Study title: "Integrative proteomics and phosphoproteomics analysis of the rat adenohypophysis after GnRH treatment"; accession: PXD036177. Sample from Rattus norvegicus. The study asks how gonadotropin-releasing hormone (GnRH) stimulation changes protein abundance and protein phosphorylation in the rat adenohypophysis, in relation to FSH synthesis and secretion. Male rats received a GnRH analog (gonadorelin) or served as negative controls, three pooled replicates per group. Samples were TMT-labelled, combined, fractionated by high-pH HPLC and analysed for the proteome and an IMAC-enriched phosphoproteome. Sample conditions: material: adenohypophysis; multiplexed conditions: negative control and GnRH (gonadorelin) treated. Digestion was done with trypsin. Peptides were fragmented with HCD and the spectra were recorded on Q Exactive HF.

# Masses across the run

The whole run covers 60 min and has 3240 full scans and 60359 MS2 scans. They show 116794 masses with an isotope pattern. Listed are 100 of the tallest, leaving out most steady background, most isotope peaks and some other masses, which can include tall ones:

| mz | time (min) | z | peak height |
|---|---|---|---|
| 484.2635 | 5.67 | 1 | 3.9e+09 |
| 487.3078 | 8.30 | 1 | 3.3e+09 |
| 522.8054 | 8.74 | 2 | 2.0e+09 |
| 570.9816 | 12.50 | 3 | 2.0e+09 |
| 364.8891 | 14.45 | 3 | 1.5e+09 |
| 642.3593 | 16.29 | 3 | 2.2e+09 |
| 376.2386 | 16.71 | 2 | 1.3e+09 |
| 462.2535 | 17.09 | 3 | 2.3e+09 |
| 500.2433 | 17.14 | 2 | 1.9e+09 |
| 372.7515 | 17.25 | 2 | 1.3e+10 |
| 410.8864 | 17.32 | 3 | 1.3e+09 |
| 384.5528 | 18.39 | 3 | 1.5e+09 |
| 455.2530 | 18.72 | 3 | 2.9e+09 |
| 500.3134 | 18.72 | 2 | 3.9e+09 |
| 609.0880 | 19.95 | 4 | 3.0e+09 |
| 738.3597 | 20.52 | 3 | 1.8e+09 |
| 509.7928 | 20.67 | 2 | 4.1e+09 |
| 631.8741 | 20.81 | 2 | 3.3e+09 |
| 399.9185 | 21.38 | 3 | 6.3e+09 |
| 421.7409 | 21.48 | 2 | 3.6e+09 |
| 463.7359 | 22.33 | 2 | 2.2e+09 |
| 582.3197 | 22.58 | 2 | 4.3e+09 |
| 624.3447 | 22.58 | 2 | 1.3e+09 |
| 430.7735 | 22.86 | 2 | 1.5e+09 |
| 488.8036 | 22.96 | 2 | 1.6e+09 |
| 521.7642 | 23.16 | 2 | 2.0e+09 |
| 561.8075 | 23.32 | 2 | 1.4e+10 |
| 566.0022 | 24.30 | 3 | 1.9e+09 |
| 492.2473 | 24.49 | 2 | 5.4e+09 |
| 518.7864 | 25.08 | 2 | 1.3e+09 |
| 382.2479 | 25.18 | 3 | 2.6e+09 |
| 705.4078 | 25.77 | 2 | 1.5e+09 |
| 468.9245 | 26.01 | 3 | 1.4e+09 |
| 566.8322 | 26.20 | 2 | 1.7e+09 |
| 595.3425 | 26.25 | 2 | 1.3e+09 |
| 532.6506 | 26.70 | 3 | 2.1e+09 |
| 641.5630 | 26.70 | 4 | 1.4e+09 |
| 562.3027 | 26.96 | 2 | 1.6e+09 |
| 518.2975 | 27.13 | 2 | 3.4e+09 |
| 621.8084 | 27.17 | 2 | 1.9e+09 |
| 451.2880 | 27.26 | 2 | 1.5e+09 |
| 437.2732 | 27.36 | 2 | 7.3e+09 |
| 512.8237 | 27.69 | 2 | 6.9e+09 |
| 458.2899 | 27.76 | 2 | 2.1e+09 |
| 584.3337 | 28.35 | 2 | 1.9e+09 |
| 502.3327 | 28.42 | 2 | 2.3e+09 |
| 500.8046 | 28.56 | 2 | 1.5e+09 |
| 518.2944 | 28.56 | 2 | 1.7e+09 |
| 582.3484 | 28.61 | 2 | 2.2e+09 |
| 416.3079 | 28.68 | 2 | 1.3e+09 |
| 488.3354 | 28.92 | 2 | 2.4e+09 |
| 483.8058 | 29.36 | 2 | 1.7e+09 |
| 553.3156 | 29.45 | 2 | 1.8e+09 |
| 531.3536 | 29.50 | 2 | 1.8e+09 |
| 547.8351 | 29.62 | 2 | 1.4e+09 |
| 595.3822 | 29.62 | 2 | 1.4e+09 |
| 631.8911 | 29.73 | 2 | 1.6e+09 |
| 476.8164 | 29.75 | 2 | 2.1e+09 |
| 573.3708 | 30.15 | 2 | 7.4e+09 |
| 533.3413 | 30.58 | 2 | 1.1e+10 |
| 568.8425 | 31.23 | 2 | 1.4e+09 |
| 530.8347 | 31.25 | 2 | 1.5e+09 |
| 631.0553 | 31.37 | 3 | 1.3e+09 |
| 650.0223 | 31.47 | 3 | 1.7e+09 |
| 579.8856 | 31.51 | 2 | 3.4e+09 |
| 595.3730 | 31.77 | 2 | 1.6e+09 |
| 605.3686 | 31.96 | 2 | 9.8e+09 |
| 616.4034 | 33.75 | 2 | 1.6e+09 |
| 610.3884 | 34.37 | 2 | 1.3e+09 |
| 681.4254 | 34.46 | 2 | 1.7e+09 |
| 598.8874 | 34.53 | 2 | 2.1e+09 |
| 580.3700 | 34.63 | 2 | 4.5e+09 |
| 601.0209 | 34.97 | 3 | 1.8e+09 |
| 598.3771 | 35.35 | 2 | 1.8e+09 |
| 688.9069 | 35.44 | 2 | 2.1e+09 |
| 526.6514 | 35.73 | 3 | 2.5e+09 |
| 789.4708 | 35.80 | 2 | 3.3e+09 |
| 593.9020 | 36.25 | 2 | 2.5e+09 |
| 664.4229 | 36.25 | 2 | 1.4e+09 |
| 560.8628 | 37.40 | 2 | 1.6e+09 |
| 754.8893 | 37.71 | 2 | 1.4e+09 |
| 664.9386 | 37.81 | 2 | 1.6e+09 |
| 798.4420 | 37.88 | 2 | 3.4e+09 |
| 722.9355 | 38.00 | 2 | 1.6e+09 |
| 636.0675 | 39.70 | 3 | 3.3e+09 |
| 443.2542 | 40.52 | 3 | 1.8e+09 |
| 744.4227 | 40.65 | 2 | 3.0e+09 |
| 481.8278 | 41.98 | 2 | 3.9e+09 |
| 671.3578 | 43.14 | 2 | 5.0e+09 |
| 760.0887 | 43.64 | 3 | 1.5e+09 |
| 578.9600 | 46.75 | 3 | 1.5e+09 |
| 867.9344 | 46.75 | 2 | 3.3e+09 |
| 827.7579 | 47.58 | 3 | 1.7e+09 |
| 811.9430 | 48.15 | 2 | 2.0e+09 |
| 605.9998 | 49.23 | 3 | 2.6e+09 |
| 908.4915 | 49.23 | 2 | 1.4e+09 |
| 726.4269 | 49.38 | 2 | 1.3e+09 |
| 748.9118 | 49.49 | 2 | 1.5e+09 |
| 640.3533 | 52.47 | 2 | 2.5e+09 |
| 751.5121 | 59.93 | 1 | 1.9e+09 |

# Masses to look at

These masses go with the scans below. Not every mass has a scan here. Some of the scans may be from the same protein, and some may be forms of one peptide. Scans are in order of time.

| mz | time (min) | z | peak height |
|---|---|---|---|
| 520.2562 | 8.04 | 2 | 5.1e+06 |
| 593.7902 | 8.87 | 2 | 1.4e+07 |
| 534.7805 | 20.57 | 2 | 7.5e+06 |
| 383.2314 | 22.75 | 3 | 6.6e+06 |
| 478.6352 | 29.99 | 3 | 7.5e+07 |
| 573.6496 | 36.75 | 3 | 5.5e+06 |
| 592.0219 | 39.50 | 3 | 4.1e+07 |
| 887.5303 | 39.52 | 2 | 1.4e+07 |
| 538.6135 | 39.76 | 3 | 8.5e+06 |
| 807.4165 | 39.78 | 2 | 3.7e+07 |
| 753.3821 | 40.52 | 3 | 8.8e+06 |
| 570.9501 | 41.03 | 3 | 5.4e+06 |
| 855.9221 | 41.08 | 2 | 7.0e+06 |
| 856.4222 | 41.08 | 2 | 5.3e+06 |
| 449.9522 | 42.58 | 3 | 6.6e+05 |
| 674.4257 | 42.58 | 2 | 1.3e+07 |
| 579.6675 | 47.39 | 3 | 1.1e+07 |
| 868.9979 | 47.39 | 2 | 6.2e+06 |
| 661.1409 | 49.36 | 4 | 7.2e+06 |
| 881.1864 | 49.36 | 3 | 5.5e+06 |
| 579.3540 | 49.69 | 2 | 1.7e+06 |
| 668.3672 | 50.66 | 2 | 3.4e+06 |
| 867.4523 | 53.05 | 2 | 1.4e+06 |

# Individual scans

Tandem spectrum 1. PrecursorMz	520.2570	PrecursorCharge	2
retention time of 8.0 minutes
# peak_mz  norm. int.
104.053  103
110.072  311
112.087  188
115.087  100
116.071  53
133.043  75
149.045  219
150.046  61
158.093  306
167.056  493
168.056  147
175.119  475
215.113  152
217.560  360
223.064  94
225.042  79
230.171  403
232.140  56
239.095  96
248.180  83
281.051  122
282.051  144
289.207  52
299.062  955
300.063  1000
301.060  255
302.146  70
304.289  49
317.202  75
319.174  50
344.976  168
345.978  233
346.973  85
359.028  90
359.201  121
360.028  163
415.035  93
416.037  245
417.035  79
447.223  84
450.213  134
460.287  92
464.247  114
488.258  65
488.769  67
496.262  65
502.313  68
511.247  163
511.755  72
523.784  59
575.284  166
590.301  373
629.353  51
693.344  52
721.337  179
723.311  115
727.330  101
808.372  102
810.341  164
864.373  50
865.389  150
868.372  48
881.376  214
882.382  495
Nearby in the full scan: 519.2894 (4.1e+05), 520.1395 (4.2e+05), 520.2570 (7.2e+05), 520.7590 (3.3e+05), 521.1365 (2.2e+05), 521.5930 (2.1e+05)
Assigned peaks: y(1) (175.119); y(2) (232.140); y(3) (319.174); y(4) (450.213); y(7) (723.311); b(1) (317.202); b(4) (590.301); b(5) (721.337); b(6) (808.372); b(7) (865.389); y(1)-NH3 (158.093); y(2)-NH3 (215.113); y(3)-NH3 (302.146); a(1) (289.207); a(5) (693.344); p-H2O++ (511.247); immonium M (104.053); immonium R-NH3 (112.087); intact tag (230.171)
Possible sequences:
  (+229.16)-SGSEMSGR	confident

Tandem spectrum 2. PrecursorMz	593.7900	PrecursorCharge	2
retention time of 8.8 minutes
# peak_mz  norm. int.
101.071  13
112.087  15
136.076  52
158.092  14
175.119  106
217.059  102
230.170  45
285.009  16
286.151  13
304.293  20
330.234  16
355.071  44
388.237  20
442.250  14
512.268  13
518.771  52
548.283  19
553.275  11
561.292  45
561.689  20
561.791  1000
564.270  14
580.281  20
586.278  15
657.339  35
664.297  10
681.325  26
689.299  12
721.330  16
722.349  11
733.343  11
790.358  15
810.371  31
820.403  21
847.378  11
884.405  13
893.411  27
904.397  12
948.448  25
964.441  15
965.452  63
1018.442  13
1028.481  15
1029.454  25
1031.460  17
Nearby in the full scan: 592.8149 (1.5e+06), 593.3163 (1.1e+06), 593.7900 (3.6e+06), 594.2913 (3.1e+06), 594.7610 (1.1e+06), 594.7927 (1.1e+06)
Assigned peaks: y(1) (175.119); y(4) (580.281); y(5) (681.325); y(6) (810.371); b(4) (721.330); b(5) (884.405); y(1)-NH3 (158.092); y(2)-NH3 (286.151); y(5)-NH3 (664.297); b(2)-CH4SO (442.250); b(4)-CH4SO (657.339); b(5)-CH4SO (820.403); p-CH4SO++ (561.791); immonium Q (101.071); immonium R-NH3 (112.087); immonium Y (136.076); intact tag (230.170)
Possible sequences:
  (+229.16)-M(+15.99)ETNYQR	fairly confident

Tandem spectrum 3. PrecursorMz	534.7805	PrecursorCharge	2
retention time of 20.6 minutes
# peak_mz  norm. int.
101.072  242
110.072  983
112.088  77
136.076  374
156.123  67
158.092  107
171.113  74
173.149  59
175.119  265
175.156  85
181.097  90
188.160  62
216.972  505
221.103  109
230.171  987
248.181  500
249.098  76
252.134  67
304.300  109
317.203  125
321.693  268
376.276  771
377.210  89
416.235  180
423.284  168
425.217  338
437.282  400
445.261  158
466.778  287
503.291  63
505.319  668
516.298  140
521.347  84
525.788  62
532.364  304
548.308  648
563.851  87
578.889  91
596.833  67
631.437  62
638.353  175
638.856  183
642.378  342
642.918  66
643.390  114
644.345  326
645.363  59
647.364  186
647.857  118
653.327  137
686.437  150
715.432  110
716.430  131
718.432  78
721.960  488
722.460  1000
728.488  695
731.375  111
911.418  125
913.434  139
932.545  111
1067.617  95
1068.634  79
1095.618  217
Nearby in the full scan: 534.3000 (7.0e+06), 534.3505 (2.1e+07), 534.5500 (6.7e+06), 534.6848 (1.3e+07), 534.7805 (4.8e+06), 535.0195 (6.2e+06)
Assigned peaks: y(1) (175.119); y(3) (425.217); y(5) (653.327); b(2) (416.235); b(4) (644.345); b(5) (731.375); y(1)-NH3 (158.092); immonium R-NH3 (112.088); immonium Y (136.076); intact tag (230.171)
Possible sequences:
  (+229.16)-ADIDSYR	doubtful

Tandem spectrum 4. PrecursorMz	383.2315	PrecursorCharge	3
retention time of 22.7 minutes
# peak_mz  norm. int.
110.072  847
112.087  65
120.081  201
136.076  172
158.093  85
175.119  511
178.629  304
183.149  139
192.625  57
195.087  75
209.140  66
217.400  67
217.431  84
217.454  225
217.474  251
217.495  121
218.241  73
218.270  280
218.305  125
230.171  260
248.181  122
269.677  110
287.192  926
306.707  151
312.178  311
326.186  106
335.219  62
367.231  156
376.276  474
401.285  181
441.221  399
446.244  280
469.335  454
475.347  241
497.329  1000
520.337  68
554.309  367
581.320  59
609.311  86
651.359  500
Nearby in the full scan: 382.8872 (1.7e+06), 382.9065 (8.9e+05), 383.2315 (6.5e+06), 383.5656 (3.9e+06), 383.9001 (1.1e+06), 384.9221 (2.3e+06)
Assigned peaks: y(1) (175.119); y(2) (312.178); y(3) (441.221); y(4) (554.309); y(5) (651.359); y(5)++ (326.186); b(1) (287.192); b(3) (497.329); y(1)-NH3 (158.093); a(3) (469.335); immonium H (110.072); immonium R-NH3 (112.087); intact tag (230.171)
Possible sequences:
  (+229.16)-GPLPLEHR	confident

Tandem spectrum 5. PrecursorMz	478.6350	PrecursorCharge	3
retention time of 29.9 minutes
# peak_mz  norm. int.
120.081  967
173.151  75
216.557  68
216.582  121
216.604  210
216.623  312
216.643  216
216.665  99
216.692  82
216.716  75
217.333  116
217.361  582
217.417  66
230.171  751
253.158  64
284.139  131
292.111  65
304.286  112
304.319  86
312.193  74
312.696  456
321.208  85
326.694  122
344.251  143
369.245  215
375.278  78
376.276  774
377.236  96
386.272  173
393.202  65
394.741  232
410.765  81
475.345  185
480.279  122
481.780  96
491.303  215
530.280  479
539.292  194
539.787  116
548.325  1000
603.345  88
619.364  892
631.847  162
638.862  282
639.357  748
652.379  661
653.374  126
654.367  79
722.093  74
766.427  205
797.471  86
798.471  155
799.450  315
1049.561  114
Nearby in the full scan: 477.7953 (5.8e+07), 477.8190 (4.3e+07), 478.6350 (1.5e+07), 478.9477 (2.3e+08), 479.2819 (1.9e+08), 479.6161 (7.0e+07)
Assigned peaks: nothing assigned
Possible sequences: no reliable match

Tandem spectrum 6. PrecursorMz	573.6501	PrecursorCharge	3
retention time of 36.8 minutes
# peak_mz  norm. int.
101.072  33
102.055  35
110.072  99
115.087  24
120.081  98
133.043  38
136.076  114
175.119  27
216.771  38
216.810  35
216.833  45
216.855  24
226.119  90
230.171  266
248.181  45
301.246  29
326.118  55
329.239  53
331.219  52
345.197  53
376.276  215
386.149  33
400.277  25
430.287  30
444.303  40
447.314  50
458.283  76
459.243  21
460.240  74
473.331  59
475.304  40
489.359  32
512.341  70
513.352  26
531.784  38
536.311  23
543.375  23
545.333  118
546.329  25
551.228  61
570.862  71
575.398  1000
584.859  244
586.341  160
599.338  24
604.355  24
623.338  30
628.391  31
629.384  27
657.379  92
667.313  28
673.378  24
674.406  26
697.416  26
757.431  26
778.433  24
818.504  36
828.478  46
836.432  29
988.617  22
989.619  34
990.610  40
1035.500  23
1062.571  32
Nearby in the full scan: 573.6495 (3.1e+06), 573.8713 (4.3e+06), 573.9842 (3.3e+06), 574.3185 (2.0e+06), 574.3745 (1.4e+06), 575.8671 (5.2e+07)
Assigned peaks: y(2) (326.118); y(4) (551.228); y(7) (1062.571); y(7)++ (531.784); b(1) (345.197); b(2) (458.283); b(3) (586.341); b(4) (657.379); b(7)++ (584.859); b(9)++ (697.416); a(2) (430.287); a(4) (629.384); internal APG (226.119); internal PQC(+57.02) (386.149); internal PGK(+229.16) (512.341); immonium Q (101.072); immonium F (120.081); immonium C(cam) (133.043); intact tag (230.171)
Possible sequences:
  (+229.16)-DIQAPGK(+229.16)PQC(+57.02)F	confident

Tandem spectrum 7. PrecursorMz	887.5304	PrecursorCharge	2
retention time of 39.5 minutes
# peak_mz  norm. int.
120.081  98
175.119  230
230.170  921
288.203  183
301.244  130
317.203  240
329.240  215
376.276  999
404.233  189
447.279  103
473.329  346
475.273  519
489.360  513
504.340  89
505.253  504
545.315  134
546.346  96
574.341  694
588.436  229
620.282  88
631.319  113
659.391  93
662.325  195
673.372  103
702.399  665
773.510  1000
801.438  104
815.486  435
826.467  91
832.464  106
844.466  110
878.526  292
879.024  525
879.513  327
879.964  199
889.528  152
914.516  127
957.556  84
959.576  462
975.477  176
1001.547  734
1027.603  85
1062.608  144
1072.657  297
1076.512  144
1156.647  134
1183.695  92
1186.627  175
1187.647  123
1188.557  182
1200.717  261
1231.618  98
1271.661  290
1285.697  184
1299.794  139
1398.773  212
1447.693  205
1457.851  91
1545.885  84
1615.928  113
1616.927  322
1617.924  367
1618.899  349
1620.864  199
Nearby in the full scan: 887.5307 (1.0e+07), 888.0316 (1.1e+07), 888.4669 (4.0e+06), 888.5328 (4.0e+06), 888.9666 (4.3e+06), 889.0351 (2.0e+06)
Assigned peaks: y(1) (376.276); y(2) (489.360); y(5) (773.510); y(7) (959.576); y(8) (1072.657); y(9) (1200.717); y(10) (1299.794); y(12) (1457.851); b(1) (317.203); b(2) (404.233); b(3) (475.273); b(4) (574.341); b(5) (702.399); b(6) (815.486); b(8) (1001.547); b(10) (1186.627); b(11) (1285.697); b(12) (1398.773); y(9)-NH3 (1183.695); a(3) (447.279); a(4) (546.346); p-H2O++ (878.526); p-NH3++ (879.024); intact tag (230.170)
Possible sequences:
  (+229.16)-SSAVQLADGQVLK(+229.16)	confident
Likely co-fragmented peptide: (+229.16)-VSEQQLLEDC(+57.02)GIR, charge 2, m/z 888.46; its peaks: y(1) (175.119); y(2) (288.203); y(4) (505.253); b(3) (545.315); y(5) (620.282); b(4) (673.372); b(6) (914.516); b(7) (1027.603); b(8) (1156.647); y(10) (1231.618); b(9) (1271.661); y(12) (1447.693)

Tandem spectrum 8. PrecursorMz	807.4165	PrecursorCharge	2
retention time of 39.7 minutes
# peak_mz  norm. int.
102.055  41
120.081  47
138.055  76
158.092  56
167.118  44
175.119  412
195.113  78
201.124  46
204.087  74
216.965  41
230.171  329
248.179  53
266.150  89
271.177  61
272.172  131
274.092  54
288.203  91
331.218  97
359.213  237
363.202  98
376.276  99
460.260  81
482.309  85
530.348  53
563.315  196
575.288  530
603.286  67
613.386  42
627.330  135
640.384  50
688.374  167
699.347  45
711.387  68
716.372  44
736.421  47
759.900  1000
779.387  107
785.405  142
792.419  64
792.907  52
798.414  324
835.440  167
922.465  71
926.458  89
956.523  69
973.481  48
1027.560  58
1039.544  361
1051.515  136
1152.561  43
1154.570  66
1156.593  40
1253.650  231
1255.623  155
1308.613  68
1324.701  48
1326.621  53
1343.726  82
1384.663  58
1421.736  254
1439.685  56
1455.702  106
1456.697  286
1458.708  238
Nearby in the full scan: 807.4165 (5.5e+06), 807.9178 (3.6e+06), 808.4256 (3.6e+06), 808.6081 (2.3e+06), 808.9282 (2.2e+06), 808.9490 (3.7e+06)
Assigned peaks: y(1) (175.119); y(2) (288.203); y(5) (563.315); y(7) (779.387); y(8) (926.458); y(9) (1039.544); y(10) (1154.570); y(11) (1255.623); b(1) (359.213); b(2) (460.260); b(3) (575.288); b(4) (688.374); b(5) (835.440); b(6) (922.465); b(7) (1051.515); b(8) (1152.561); b(10) (1326.621); y(1)-NH3 (158.092); y(2)-NH3 (271.177); b(10)-H2O (1308.613); a(1) (331.218); p-H2O++ (798.414); internal SI (201.124); immonium E (102.055); immonium F (120.081); intact tag (230.171)
Possible sequences:
  (+229.16)-ETDLFSETSSIR	confident

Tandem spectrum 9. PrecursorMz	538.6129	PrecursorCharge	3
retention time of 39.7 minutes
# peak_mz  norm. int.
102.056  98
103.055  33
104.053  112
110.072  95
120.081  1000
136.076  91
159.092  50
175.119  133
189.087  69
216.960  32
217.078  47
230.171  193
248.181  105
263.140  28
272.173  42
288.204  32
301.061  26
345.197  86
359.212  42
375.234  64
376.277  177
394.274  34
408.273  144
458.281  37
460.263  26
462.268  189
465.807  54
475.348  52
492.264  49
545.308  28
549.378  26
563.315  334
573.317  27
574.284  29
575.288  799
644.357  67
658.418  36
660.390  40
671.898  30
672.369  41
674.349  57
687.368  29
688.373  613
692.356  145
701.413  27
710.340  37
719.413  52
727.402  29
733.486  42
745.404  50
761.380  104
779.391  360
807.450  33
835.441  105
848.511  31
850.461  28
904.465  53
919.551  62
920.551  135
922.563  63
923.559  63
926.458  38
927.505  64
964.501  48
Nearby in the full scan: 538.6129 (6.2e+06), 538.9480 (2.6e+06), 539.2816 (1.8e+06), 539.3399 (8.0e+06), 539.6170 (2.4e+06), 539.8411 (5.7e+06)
The same neutral mass as scan 8, in a different charge state and at about the same time. Shared peaks include scan 8's b(3), b(4), b(5), y(1), y(2), y(5), y(7) and y(8).
Assigned peaks: y(1) (175.119); y(2) (288.204); y(3) (375.234); y(4) (462.268); y(5) (563.315); y(6) (692.356); y(7) (779.391); y(8) (926.458); b(1) (359.212); b(2) (460.263); b(3) (575.288); b(4) (688.373); b(5) (835.441); y(5)-H2O (545.308); y(6)-H2O (674.349); y(7)-H2O (761.380); b(6)-H2O (904.465); a(5) (807.450); internal TS (189.087); immonium E (102.056); immonium F (120.081); intact tag (230.171)
Possible sequences:
  (+229.16)-ETDLFSETSSIR	confident

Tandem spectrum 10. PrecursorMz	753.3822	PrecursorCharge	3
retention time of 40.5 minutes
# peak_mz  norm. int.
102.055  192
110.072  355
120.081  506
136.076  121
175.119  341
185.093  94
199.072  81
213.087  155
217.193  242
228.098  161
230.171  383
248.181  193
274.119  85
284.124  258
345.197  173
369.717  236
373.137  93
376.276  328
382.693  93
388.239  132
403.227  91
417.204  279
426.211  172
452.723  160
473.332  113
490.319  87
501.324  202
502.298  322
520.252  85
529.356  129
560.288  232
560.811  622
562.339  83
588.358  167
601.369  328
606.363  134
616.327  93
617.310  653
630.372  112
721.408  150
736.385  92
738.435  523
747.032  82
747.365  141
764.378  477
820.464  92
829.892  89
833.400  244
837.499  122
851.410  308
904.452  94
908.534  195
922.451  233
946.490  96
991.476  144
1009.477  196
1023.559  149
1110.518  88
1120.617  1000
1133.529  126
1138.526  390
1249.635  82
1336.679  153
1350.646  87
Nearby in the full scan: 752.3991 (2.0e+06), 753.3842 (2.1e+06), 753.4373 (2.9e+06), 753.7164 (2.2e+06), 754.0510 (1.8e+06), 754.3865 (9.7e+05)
Assigned peaks: y(1) (175.119); y(3) (403.227); y(4) (502.298); y(5) (601.369); y(6) (738.435); y(6)++ (369.717); y(7) (837.499); y(8) (908.534); y(9) (1023.559); y(10) (1120.617); y(10)++ (560.811); y(11) (1249.635); y(12) (1336.679); b(1) (345.197); b(4) (560.288); b(5) (617.310); b(6) (764.378); b(7) (851.410); b(8) (922.451); b(9) (1009.477); b(10) (1138.526); y(6)-NH3 (721.408); y(7)-NH3 (820.464); y(11)-H2O++ (616.327); b(7)-H2O (833.400); b(8)-H2O (904.452); b(9)-H2O (991.476); a(6) (736.385); p-H2O+++ (747.365); internal PD-CO (185.093); internal PD (213.087); internal PDA (284.124); internal PDAVH (520.252); immonium E (102.055); immonium H (110.072); immonium F (120.081); intact tag (230.171)
Possible sequences:
  (+229.16)-DSGAGFSASEPDAVHVVLDR	confident

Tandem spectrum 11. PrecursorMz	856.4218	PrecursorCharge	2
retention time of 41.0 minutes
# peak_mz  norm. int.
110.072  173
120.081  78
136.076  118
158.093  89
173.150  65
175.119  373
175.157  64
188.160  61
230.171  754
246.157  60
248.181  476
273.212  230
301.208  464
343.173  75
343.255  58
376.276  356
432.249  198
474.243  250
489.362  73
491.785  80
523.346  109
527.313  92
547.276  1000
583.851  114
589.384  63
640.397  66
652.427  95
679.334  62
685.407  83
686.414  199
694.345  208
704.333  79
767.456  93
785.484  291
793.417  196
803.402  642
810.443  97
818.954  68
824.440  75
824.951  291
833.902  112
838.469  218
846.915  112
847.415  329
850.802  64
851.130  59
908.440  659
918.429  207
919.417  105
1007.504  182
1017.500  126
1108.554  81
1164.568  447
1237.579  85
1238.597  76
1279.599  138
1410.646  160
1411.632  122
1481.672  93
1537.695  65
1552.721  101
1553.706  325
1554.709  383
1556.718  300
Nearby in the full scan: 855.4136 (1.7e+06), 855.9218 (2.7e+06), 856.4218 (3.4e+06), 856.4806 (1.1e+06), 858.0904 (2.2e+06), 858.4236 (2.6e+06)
Assigned peaks: y(1) (175.119); y(2) (246.157); y(4) (474.243); y(6) (704.333); y(7) (803.402); y(8) (918.429); y(9) (1017.500); y(10) (1164.568); y(11) (1279.599); y(12) (1410.646); b(1) (301.208); b(2) (432.249); b(3) (547.276); b(4) (694.345); b(5) (793.417); b(6) (908.440); b(7) (1007.504); b(8) (1108.554); y(1)-NH3 (158.093); y(3)-NH3 (343.173); a(1) (273.212); p-H2O++ (846.915); p-NH3++ (847.415); immonium F (120.081); intact tag (230.171)
Possible sequences:
  (+229.16)-AMDFVDVTENNAR with an M+1 precursor	confident

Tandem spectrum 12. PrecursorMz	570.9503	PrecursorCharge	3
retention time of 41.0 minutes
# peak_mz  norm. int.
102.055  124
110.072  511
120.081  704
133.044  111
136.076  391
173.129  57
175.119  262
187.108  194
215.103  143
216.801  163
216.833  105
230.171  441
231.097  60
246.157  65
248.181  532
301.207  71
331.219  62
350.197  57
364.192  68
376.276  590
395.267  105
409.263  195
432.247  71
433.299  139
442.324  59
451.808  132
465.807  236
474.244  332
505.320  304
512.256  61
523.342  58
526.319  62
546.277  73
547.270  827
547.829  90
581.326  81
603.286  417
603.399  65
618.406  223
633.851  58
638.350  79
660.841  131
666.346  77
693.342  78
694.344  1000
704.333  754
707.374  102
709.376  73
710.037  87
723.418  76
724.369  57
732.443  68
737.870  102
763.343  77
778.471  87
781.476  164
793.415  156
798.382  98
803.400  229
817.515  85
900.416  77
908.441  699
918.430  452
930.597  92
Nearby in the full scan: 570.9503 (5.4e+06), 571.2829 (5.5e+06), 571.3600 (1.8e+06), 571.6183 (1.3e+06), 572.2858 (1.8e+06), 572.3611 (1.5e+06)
Assigned peaks: y(1) (175.119); y(2) (246.157); y(4) (474.244); y(5) (603.286); y(6) (704.333); y(7) (803.400); y(8) (918.430); b(1) (301.207); b(2) (432.247); b(3) (547.270); b(4) (694.344); b(5) (793.415); b(6) (908.441); y(8)-H2O (900.416); a(4) (666.346); internal VD-CO (187.108); internal VD (215.103); internal TE (231.097); immonium E (102.055); immonium F (120.081); intact tag (230.171)
Possible sequences:
  (+229.16)-AMDFVDVTENNAR	confident

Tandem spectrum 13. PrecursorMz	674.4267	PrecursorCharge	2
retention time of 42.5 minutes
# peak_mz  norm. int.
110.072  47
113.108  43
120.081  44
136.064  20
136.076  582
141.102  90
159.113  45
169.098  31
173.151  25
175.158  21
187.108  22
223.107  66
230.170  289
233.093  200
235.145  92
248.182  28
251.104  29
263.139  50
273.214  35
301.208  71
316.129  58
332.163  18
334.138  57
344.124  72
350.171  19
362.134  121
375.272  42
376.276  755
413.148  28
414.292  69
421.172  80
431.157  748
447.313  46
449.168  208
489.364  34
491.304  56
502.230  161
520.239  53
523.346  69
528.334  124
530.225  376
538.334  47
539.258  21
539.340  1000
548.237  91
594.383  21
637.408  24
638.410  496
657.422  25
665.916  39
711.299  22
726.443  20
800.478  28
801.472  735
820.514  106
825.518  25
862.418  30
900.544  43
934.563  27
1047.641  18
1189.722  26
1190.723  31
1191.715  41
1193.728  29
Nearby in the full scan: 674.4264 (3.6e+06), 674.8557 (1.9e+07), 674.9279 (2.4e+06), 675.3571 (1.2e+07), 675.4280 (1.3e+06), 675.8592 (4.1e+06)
Assigned peaks: y(1) (376.276); y(2) (523.346); y(5) (820.514); y(6) (934.563); y(7) (1047.641); b(1) (301.208); b(2) (414.292); b(3) (528.334); b(5) (726.443); a(1) (273.214); p-NH3++ (665.916); immonium F (120.081); intact tag (230.170)
Possible sequences:
  (+229.16)-ALNPTVFK(+229.16)	confident

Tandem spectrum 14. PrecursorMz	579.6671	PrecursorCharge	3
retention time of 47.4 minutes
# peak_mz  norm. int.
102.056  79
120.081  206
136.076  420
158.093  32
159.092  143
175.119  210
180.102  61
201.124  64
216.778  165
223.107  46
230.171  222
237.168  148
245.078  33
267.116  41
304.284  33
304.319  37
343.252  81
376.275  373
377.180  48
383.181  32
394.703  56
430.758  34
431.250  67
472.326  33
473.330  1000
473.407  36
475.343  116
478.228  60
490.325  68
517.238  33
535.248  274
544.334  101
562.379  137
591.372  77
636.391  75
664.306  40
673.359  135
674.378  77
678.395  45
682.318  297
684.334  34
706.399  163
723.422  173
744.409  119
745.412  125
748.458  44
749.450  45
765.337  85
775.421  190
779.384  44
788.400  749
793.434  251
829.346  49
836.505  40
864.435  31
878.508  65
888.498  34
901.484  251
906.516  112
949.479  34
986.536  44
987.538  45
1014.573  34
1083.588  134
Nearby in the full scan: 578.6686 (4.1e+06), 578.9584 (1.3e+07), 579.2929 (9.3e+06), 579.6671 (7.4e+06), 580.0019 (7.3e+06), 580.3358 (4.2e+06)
Assigned peaks: y(1) (376.275); y(2) (473.330); y(2)++ (237.168); y(3) (636.391); y(4) (723.422); y(5) (836.505); b(2) (431.250); b(3) (544.334); b(5) (788.400); b(6) (901.484); b(7) (1014.573); y(4)-NH3 (706.399); b(8)-H2O (1083.588); internal LS (201.124); internal ED (245.078); immonium E (102.056); immonium Y (136.076); intact tag (230.171)
Possible sequences:
  (+229.16)-SNLEDILSYPK(+229.16)	confident

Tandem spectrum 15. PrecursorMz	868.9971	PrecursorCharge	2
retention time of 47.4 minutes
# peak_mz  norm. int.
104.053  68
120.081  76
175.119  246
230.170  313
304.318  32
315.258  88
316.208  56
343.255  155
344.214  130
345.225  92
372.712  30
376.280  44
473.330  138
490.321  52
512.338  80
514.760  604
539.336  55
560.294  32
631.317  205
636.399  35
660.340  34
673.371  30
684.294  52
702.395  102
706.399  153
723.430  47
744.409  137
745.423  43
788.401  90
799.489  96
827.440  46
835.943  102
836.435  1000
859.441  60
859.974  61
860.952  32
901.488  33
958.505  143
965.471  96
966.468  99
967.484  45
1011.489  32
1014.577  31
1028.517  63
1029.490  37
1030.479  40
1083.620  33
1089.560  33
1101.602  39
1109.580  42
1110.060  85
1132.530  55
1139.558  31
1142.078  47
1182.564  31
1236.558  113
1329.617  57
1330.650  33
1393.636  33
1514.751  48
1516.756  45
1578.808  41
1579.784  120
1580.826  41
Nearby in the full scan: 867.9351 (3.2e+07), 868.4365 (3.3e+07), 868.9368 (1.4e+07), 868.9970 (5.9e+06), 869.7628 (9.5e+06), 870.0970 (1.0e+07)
The same neutral mass as scan 14, in a different charge state and at about the same time. Shared peaks include that scan's b(5), b(6), b(7), y(1), y(2), y(3) and y(4).
Assigned peaks: y(1) (376.280); y(2) (473.330); y(3) (636.399); y(4) (723.430); b(4) (673.371); b(5) (788.401); b(6) (901.488); b(7) (1014.577); b(8) (1101.602); y(4)-NH3 (706.399); y(10)-NH3++ (702.395); intact tag (230.170)
Possible sequences:
  (+229.16)-SNLEDILSYPK(+229.16)	fairly confident
Likely co-fragmented peptide: (+229.16)-SGDAAIVDM(+15.99)VPGK(+229.16)PMC(+57.02)VESFSDYPPLGR, charge 4, m/z 868.19; its peaks: y(1) (175.119); y(3) (345.225); y(5) (539.336); b(4) (560.294); b(6) (744.409); b(8) (958.505)

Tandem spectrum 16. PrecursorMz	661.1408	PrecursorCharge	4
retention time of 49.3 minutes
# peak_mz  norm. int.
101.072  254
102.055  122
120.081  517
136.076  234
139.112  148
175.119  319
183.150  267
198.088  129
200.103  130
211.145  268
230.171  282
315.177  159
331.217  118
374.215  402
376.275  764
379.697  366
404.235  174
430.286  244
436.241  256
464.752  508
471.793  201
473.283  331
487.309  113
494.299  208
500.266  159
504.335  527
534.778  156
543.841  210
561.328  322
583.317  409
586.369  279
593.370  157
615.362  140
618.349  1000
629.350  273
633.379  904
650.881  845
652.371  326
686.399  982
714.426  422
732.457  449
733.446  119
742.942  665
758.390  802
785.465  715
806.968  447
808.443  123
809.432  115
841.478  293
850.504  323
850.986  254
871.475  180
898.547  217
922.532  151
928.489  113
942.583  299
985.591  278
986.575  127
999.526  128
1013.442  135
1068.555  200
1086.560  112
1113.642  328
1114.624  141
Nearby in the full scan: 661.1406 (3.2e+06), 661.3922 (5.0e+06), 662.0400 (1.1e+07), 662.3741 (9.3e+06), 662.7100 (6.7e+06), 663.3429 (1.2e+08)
Assigned peaks: y(1) (376.275); y(2) (504.335); y(3) (633.379); y(4) (732.457); y(6) (942.583); y(6)++ (471.793); b(5)++ (494.299); b(6)++ (543.841); b(7)++ (593.370); b(8)++ (650.881); b(9)++ (686.399); b(10)++ (742.942); b(11)++ (806.968); y(3)-H2O (615.362); y(4)-H2O (714.426); b(12)-H2O++ (841.478); a(3) (487.309); immonium Q (101.072); immonium E (102.055); intact tag (230.171)
Possible sequences:
  (+229.16)-DGLK(+229.16)DVVDALQSPLVEQK(+229.16)	confident

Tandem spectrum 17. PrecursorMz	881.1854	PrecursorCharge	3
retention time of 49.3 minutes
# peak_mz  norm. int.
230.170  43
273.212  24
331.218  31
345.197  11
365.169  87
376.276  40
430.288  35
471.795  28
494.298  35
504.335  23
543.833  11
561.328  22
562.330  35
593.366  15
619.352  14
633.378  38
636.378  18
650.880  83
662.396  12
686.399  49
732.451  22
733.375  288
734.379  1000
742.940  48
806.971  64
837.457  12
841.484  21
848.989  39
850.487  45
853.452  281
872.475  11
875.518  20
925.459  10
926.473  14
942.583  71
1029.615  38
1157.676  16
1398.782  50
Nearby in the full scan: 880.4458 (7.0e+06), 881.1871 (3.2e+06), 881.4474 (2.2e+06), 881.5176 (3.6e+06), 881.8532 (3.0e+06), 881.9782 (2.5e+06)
Same neutral mass as scan 16, at another charge and at about the same time. Shared peaks include scan 16's b(10)++, b(11)++, y(1), y(2), y(3), y(4), y(6) and y(6)++.
Assigned peaks: y(1) (376.276); y(2) (504.335); y(3) (633.378); y(4) (732.451); y(6) (942.583); y(6)++ (471.795); y(7) (1029.615); y(8) (1157.676); b(1) (345.197); b(5)++ (494.298); b(6)++ (543.833); b(7)++ (593.366); b(8)++ (650.880); b(9)++ (686.399); b(10)++ (742.940); b(11)++ (806.971); b(12)++ (850.487); y(10)-H2O++ (662.396); b(12)-H2O++ (841.484); p-NH3+++ (875.518); intact tag (230.170)
Possible sequences:
  (+229.16)-DGLK(+229.16)DVVDALQSPLVEQK(+229.16)	confident

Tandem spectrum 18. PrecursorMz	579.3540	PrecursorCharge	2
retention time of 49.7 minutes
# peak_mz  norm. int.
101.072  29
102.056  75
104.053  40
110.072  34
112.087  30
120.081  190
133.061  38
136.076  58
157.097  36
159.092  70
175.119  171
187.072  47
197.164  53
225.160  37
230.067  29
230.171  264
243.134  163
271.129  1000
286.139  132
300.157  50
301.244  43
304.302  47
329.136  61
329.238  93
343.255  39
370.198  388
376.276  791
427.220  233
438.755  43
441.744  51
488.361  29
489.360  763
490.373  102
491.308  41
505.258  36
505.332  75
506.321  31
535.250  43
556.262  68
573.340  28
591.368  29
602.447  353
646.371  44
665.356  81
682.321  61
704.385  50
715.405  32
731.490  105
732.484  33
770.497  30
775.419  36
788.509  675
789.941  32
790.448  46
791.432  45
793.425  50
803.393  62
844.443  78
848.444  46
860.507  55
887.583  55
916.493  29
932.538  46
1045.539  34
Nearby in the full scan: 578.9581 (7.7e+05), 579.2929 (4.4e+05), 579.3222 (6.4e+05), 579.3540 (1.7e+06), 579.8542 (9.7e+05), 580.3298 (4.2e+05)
Assigned peaks: y(1) (376.276); y(2) (489.360); y(3) (602.447); y(4) (731.490); y(5) (788.509); b(3) (370.198); b(4) (427.220); b(5) (556.262); y(5)-H2O (770.497); internal GE (187.072); internal EI (243.134); internal LGE (300.157); immonium E (102.056); intact tag (230.171)
Possible sequences:
  (+42.01)-DVLGEILK(+229.16)	tentative
  (+42.01)-DLVGEILK(+229.16)	tentative

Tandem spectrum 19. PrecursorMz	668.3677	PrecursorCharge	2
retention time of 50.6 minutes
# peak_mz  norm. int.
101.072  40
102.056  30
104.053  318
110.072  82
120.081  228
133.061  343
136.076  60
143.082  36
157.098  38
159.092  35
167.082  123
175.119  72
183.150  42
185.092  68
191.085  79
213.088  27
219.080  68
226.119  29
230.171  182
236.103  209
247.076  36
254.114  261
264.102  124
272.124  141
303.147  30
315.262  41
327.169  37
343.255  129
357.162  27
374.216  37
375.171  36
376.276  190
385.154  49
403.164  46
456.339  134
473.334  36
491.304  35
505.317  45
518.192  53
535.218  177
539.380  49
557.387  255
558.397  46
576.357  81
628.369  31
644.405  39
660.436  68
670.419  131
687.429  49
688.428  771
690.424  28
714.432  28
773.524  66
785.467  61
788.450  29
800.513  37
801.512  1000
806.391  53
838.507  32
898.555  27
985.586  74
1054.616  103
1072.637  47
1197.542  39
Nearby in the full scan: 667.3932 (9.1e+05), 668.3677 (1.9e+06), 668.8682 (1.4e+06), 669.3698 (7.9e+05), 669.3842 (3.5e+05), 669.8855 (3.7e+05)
Assigned peaks: y(1) (133.061); y(2) (264.102); y(5) (535.218); b(1) (343.255); b(2) (456.339); b(3) (557.387); b(4) (688.428); b(5) (801.512); b(8) (1072.637); y(2)-NH3 (247.076); y(5)-NH3 (518.192); b(3)-H2O (539.380); b(4)-H2O (670.419); b(8)-H2O (1054.616); a(1) (315.262); a(4) (660.436); internal PS-CO (157.098); internal PS-H2O (167.082); internal PS (185.092); internal SM-CO (191.085); internal SM (219.080); internal PSS-H2O (254.114); internal PSS (272.124); internal PSSM (403.164); immonium M (104.053); intact tag (230.171)
Possible sequences:
  (+229.16)-IITMLPSSMN	confident

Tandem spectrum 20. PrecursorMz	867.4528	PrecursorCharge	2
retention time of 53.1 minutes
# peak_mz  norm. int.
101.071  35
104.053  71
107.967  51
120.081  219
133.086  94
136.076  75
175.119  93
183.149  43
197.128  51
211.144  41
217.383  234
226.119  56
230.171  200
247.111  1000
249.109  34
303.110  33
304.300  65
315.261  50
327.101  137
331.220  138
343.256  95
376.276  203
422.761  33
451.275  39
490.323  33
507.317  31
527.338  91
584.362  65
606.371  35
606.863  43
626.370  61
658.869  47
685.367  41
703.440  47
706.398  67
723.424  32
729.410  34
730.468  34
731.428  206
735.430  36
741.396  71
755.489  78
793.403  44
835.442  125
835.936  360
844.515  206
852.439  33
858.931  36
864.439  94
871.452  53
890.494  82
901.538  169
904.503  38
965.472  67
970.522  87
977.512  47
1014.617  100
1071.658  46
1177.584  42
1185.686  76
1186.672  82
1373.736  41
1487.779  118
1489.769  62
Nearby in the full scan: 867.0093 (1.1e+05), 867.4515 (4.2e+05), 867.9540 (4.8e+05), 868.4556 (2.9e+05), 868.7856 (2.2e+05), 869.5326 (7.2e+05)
Assigned peaks: y(2) (247.111); b(1) (331.220); b(3) (527.338); b(4) (584.362); b(5) (731.428); b(6) (844.515); b(7) (901.538); b(8) (1014.617); b(9) (1071.658); b(10) (1185.686); b(12) (1373.736); b(13) (1487.779); a(5) (703.440); p-NH3++ (858.931); internal PV (197.128); immonium M (104.053); immonium F (120.081); intact tag (230.171)
Possible sequences:
  (+229.16)-TPVGFIGLGNMGNPM	confident

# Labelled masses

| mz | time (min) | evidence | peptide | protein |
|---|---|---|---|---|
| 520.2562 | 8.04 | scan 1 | (+229.16)-SGSEMSGR | Elp1 |
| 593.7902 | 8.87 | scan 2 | (+229.16)-M(+15.99)ETNYQR | Elp1 |
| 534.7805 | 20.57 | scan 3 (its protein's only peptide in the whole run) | (+229.16)-ADIDSYR (only a guess) | Tnc, if the peptide is right (rests on one peptide) |
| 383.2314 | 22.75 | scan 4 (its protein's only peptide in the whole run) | (+229.16)-GPLPLEHR | Pitx2 (rests on one peptide) |
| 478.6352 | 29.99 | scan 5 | no label | - |
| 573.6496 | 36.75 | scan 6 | (+229.16)-DIQAPGK(+229.16)PQC(+57.02)F | Elp1 |
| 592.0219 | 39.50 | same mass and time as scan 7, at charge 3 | (+229.16)-SSAVQLADGQVLK(+229.16) | Elp1 |
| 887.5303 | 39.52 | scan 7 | (+229.16)-SSAVQLADGQVLK(+229.16) | Elp1 |
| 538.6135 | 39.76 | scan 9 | (+229.16)-ETDLFSETSSIR | Elp1 |
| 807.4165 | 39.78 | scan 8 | (+229.16)-ETDLFSETSSIR | Elp1 |
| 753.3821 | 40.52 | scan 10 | (+229.16)-DSGAGFSASEPDAVHVVLDR | Gatd1 |
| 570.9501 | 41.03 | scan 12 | (+229.16)-AMDFVDVTENNAR | Gatd1 |
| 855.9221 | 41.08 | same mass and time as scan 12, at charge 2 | (+229.16)-AMDFVDVTENNAR | Gatd1 |
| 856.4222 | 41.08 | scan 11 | (+229.16)-AMDFVDVTENNAR with an M+1 precursor | Gatd1 |
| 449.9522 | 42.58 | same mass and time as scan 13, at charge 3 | (+229.16)-ALNPTVFK(+229.16) | Serping1 |
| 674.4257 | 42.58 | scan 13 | (+229.16)-ALNPTVFK(+229.16) | Serping1 |
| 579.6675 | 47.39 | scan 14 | (+229.16)-SNLEDILSYPK(+229.16) | Serping1 |
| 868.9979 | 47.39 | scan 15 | (+229.16)-SNLEDILSYPK(+229.16) | Serping1 |
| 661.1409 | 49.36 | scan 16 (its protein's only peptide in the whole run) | (+229.16)-DGLK(+229.16)DVVDALQSPLVEQK(+229.16) | Acot1 (rests on one peptide) |
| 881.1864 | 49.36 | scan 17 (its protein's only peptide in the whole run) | (+229.16)-DGLK(+229.16)DVVDALQSPLVEQK(+229.16) | Acot1 (rests on one peptide) |
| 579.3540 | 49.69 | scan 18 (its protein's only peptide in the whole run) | (+42.01)-DVLGEILK(+229.16) (only a guess) | Apol11a, if the peptide is right (rests on one peptide) |
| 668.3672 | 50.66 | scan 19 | (+229.16)-IITMLPSSMN | Hibadh |
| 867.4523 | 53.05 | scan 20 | (+229.16)-TPVGFIGLGNMGNPM | Hibadh |

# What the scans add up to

- Scans 1, 2, 6, 7, 8 and 9: 5 peptides of Elongator complex protein 1 (Elp1, Q8VHU4). These scans cover residues 14-24, 567-579, 926-932 and 1161-1180 of its 1331 residues.
- Scans 10, 11 and 12: 2 peptides of Glutamine amidotransferase-like class 1 domain-containing protein 1 (Gatd1, M0R4Z8). These scans cover residues 114-126 and 239-258 of its 284 residues.
- Scans 13, 14 and 15: 2 peptides of Plasma protease C1 inhibitor (Serping1, Q6P734). These scans cover residues 196-206 and 377-384 of its 504 residues.
- Scans 19 and 20: 2 peptides of 3-hydroxyisobutyrate dehydrogenase, mitochondrial (Hibadh, P29266). These scans cover residues 39-53 and 98-107 of its 335 residues.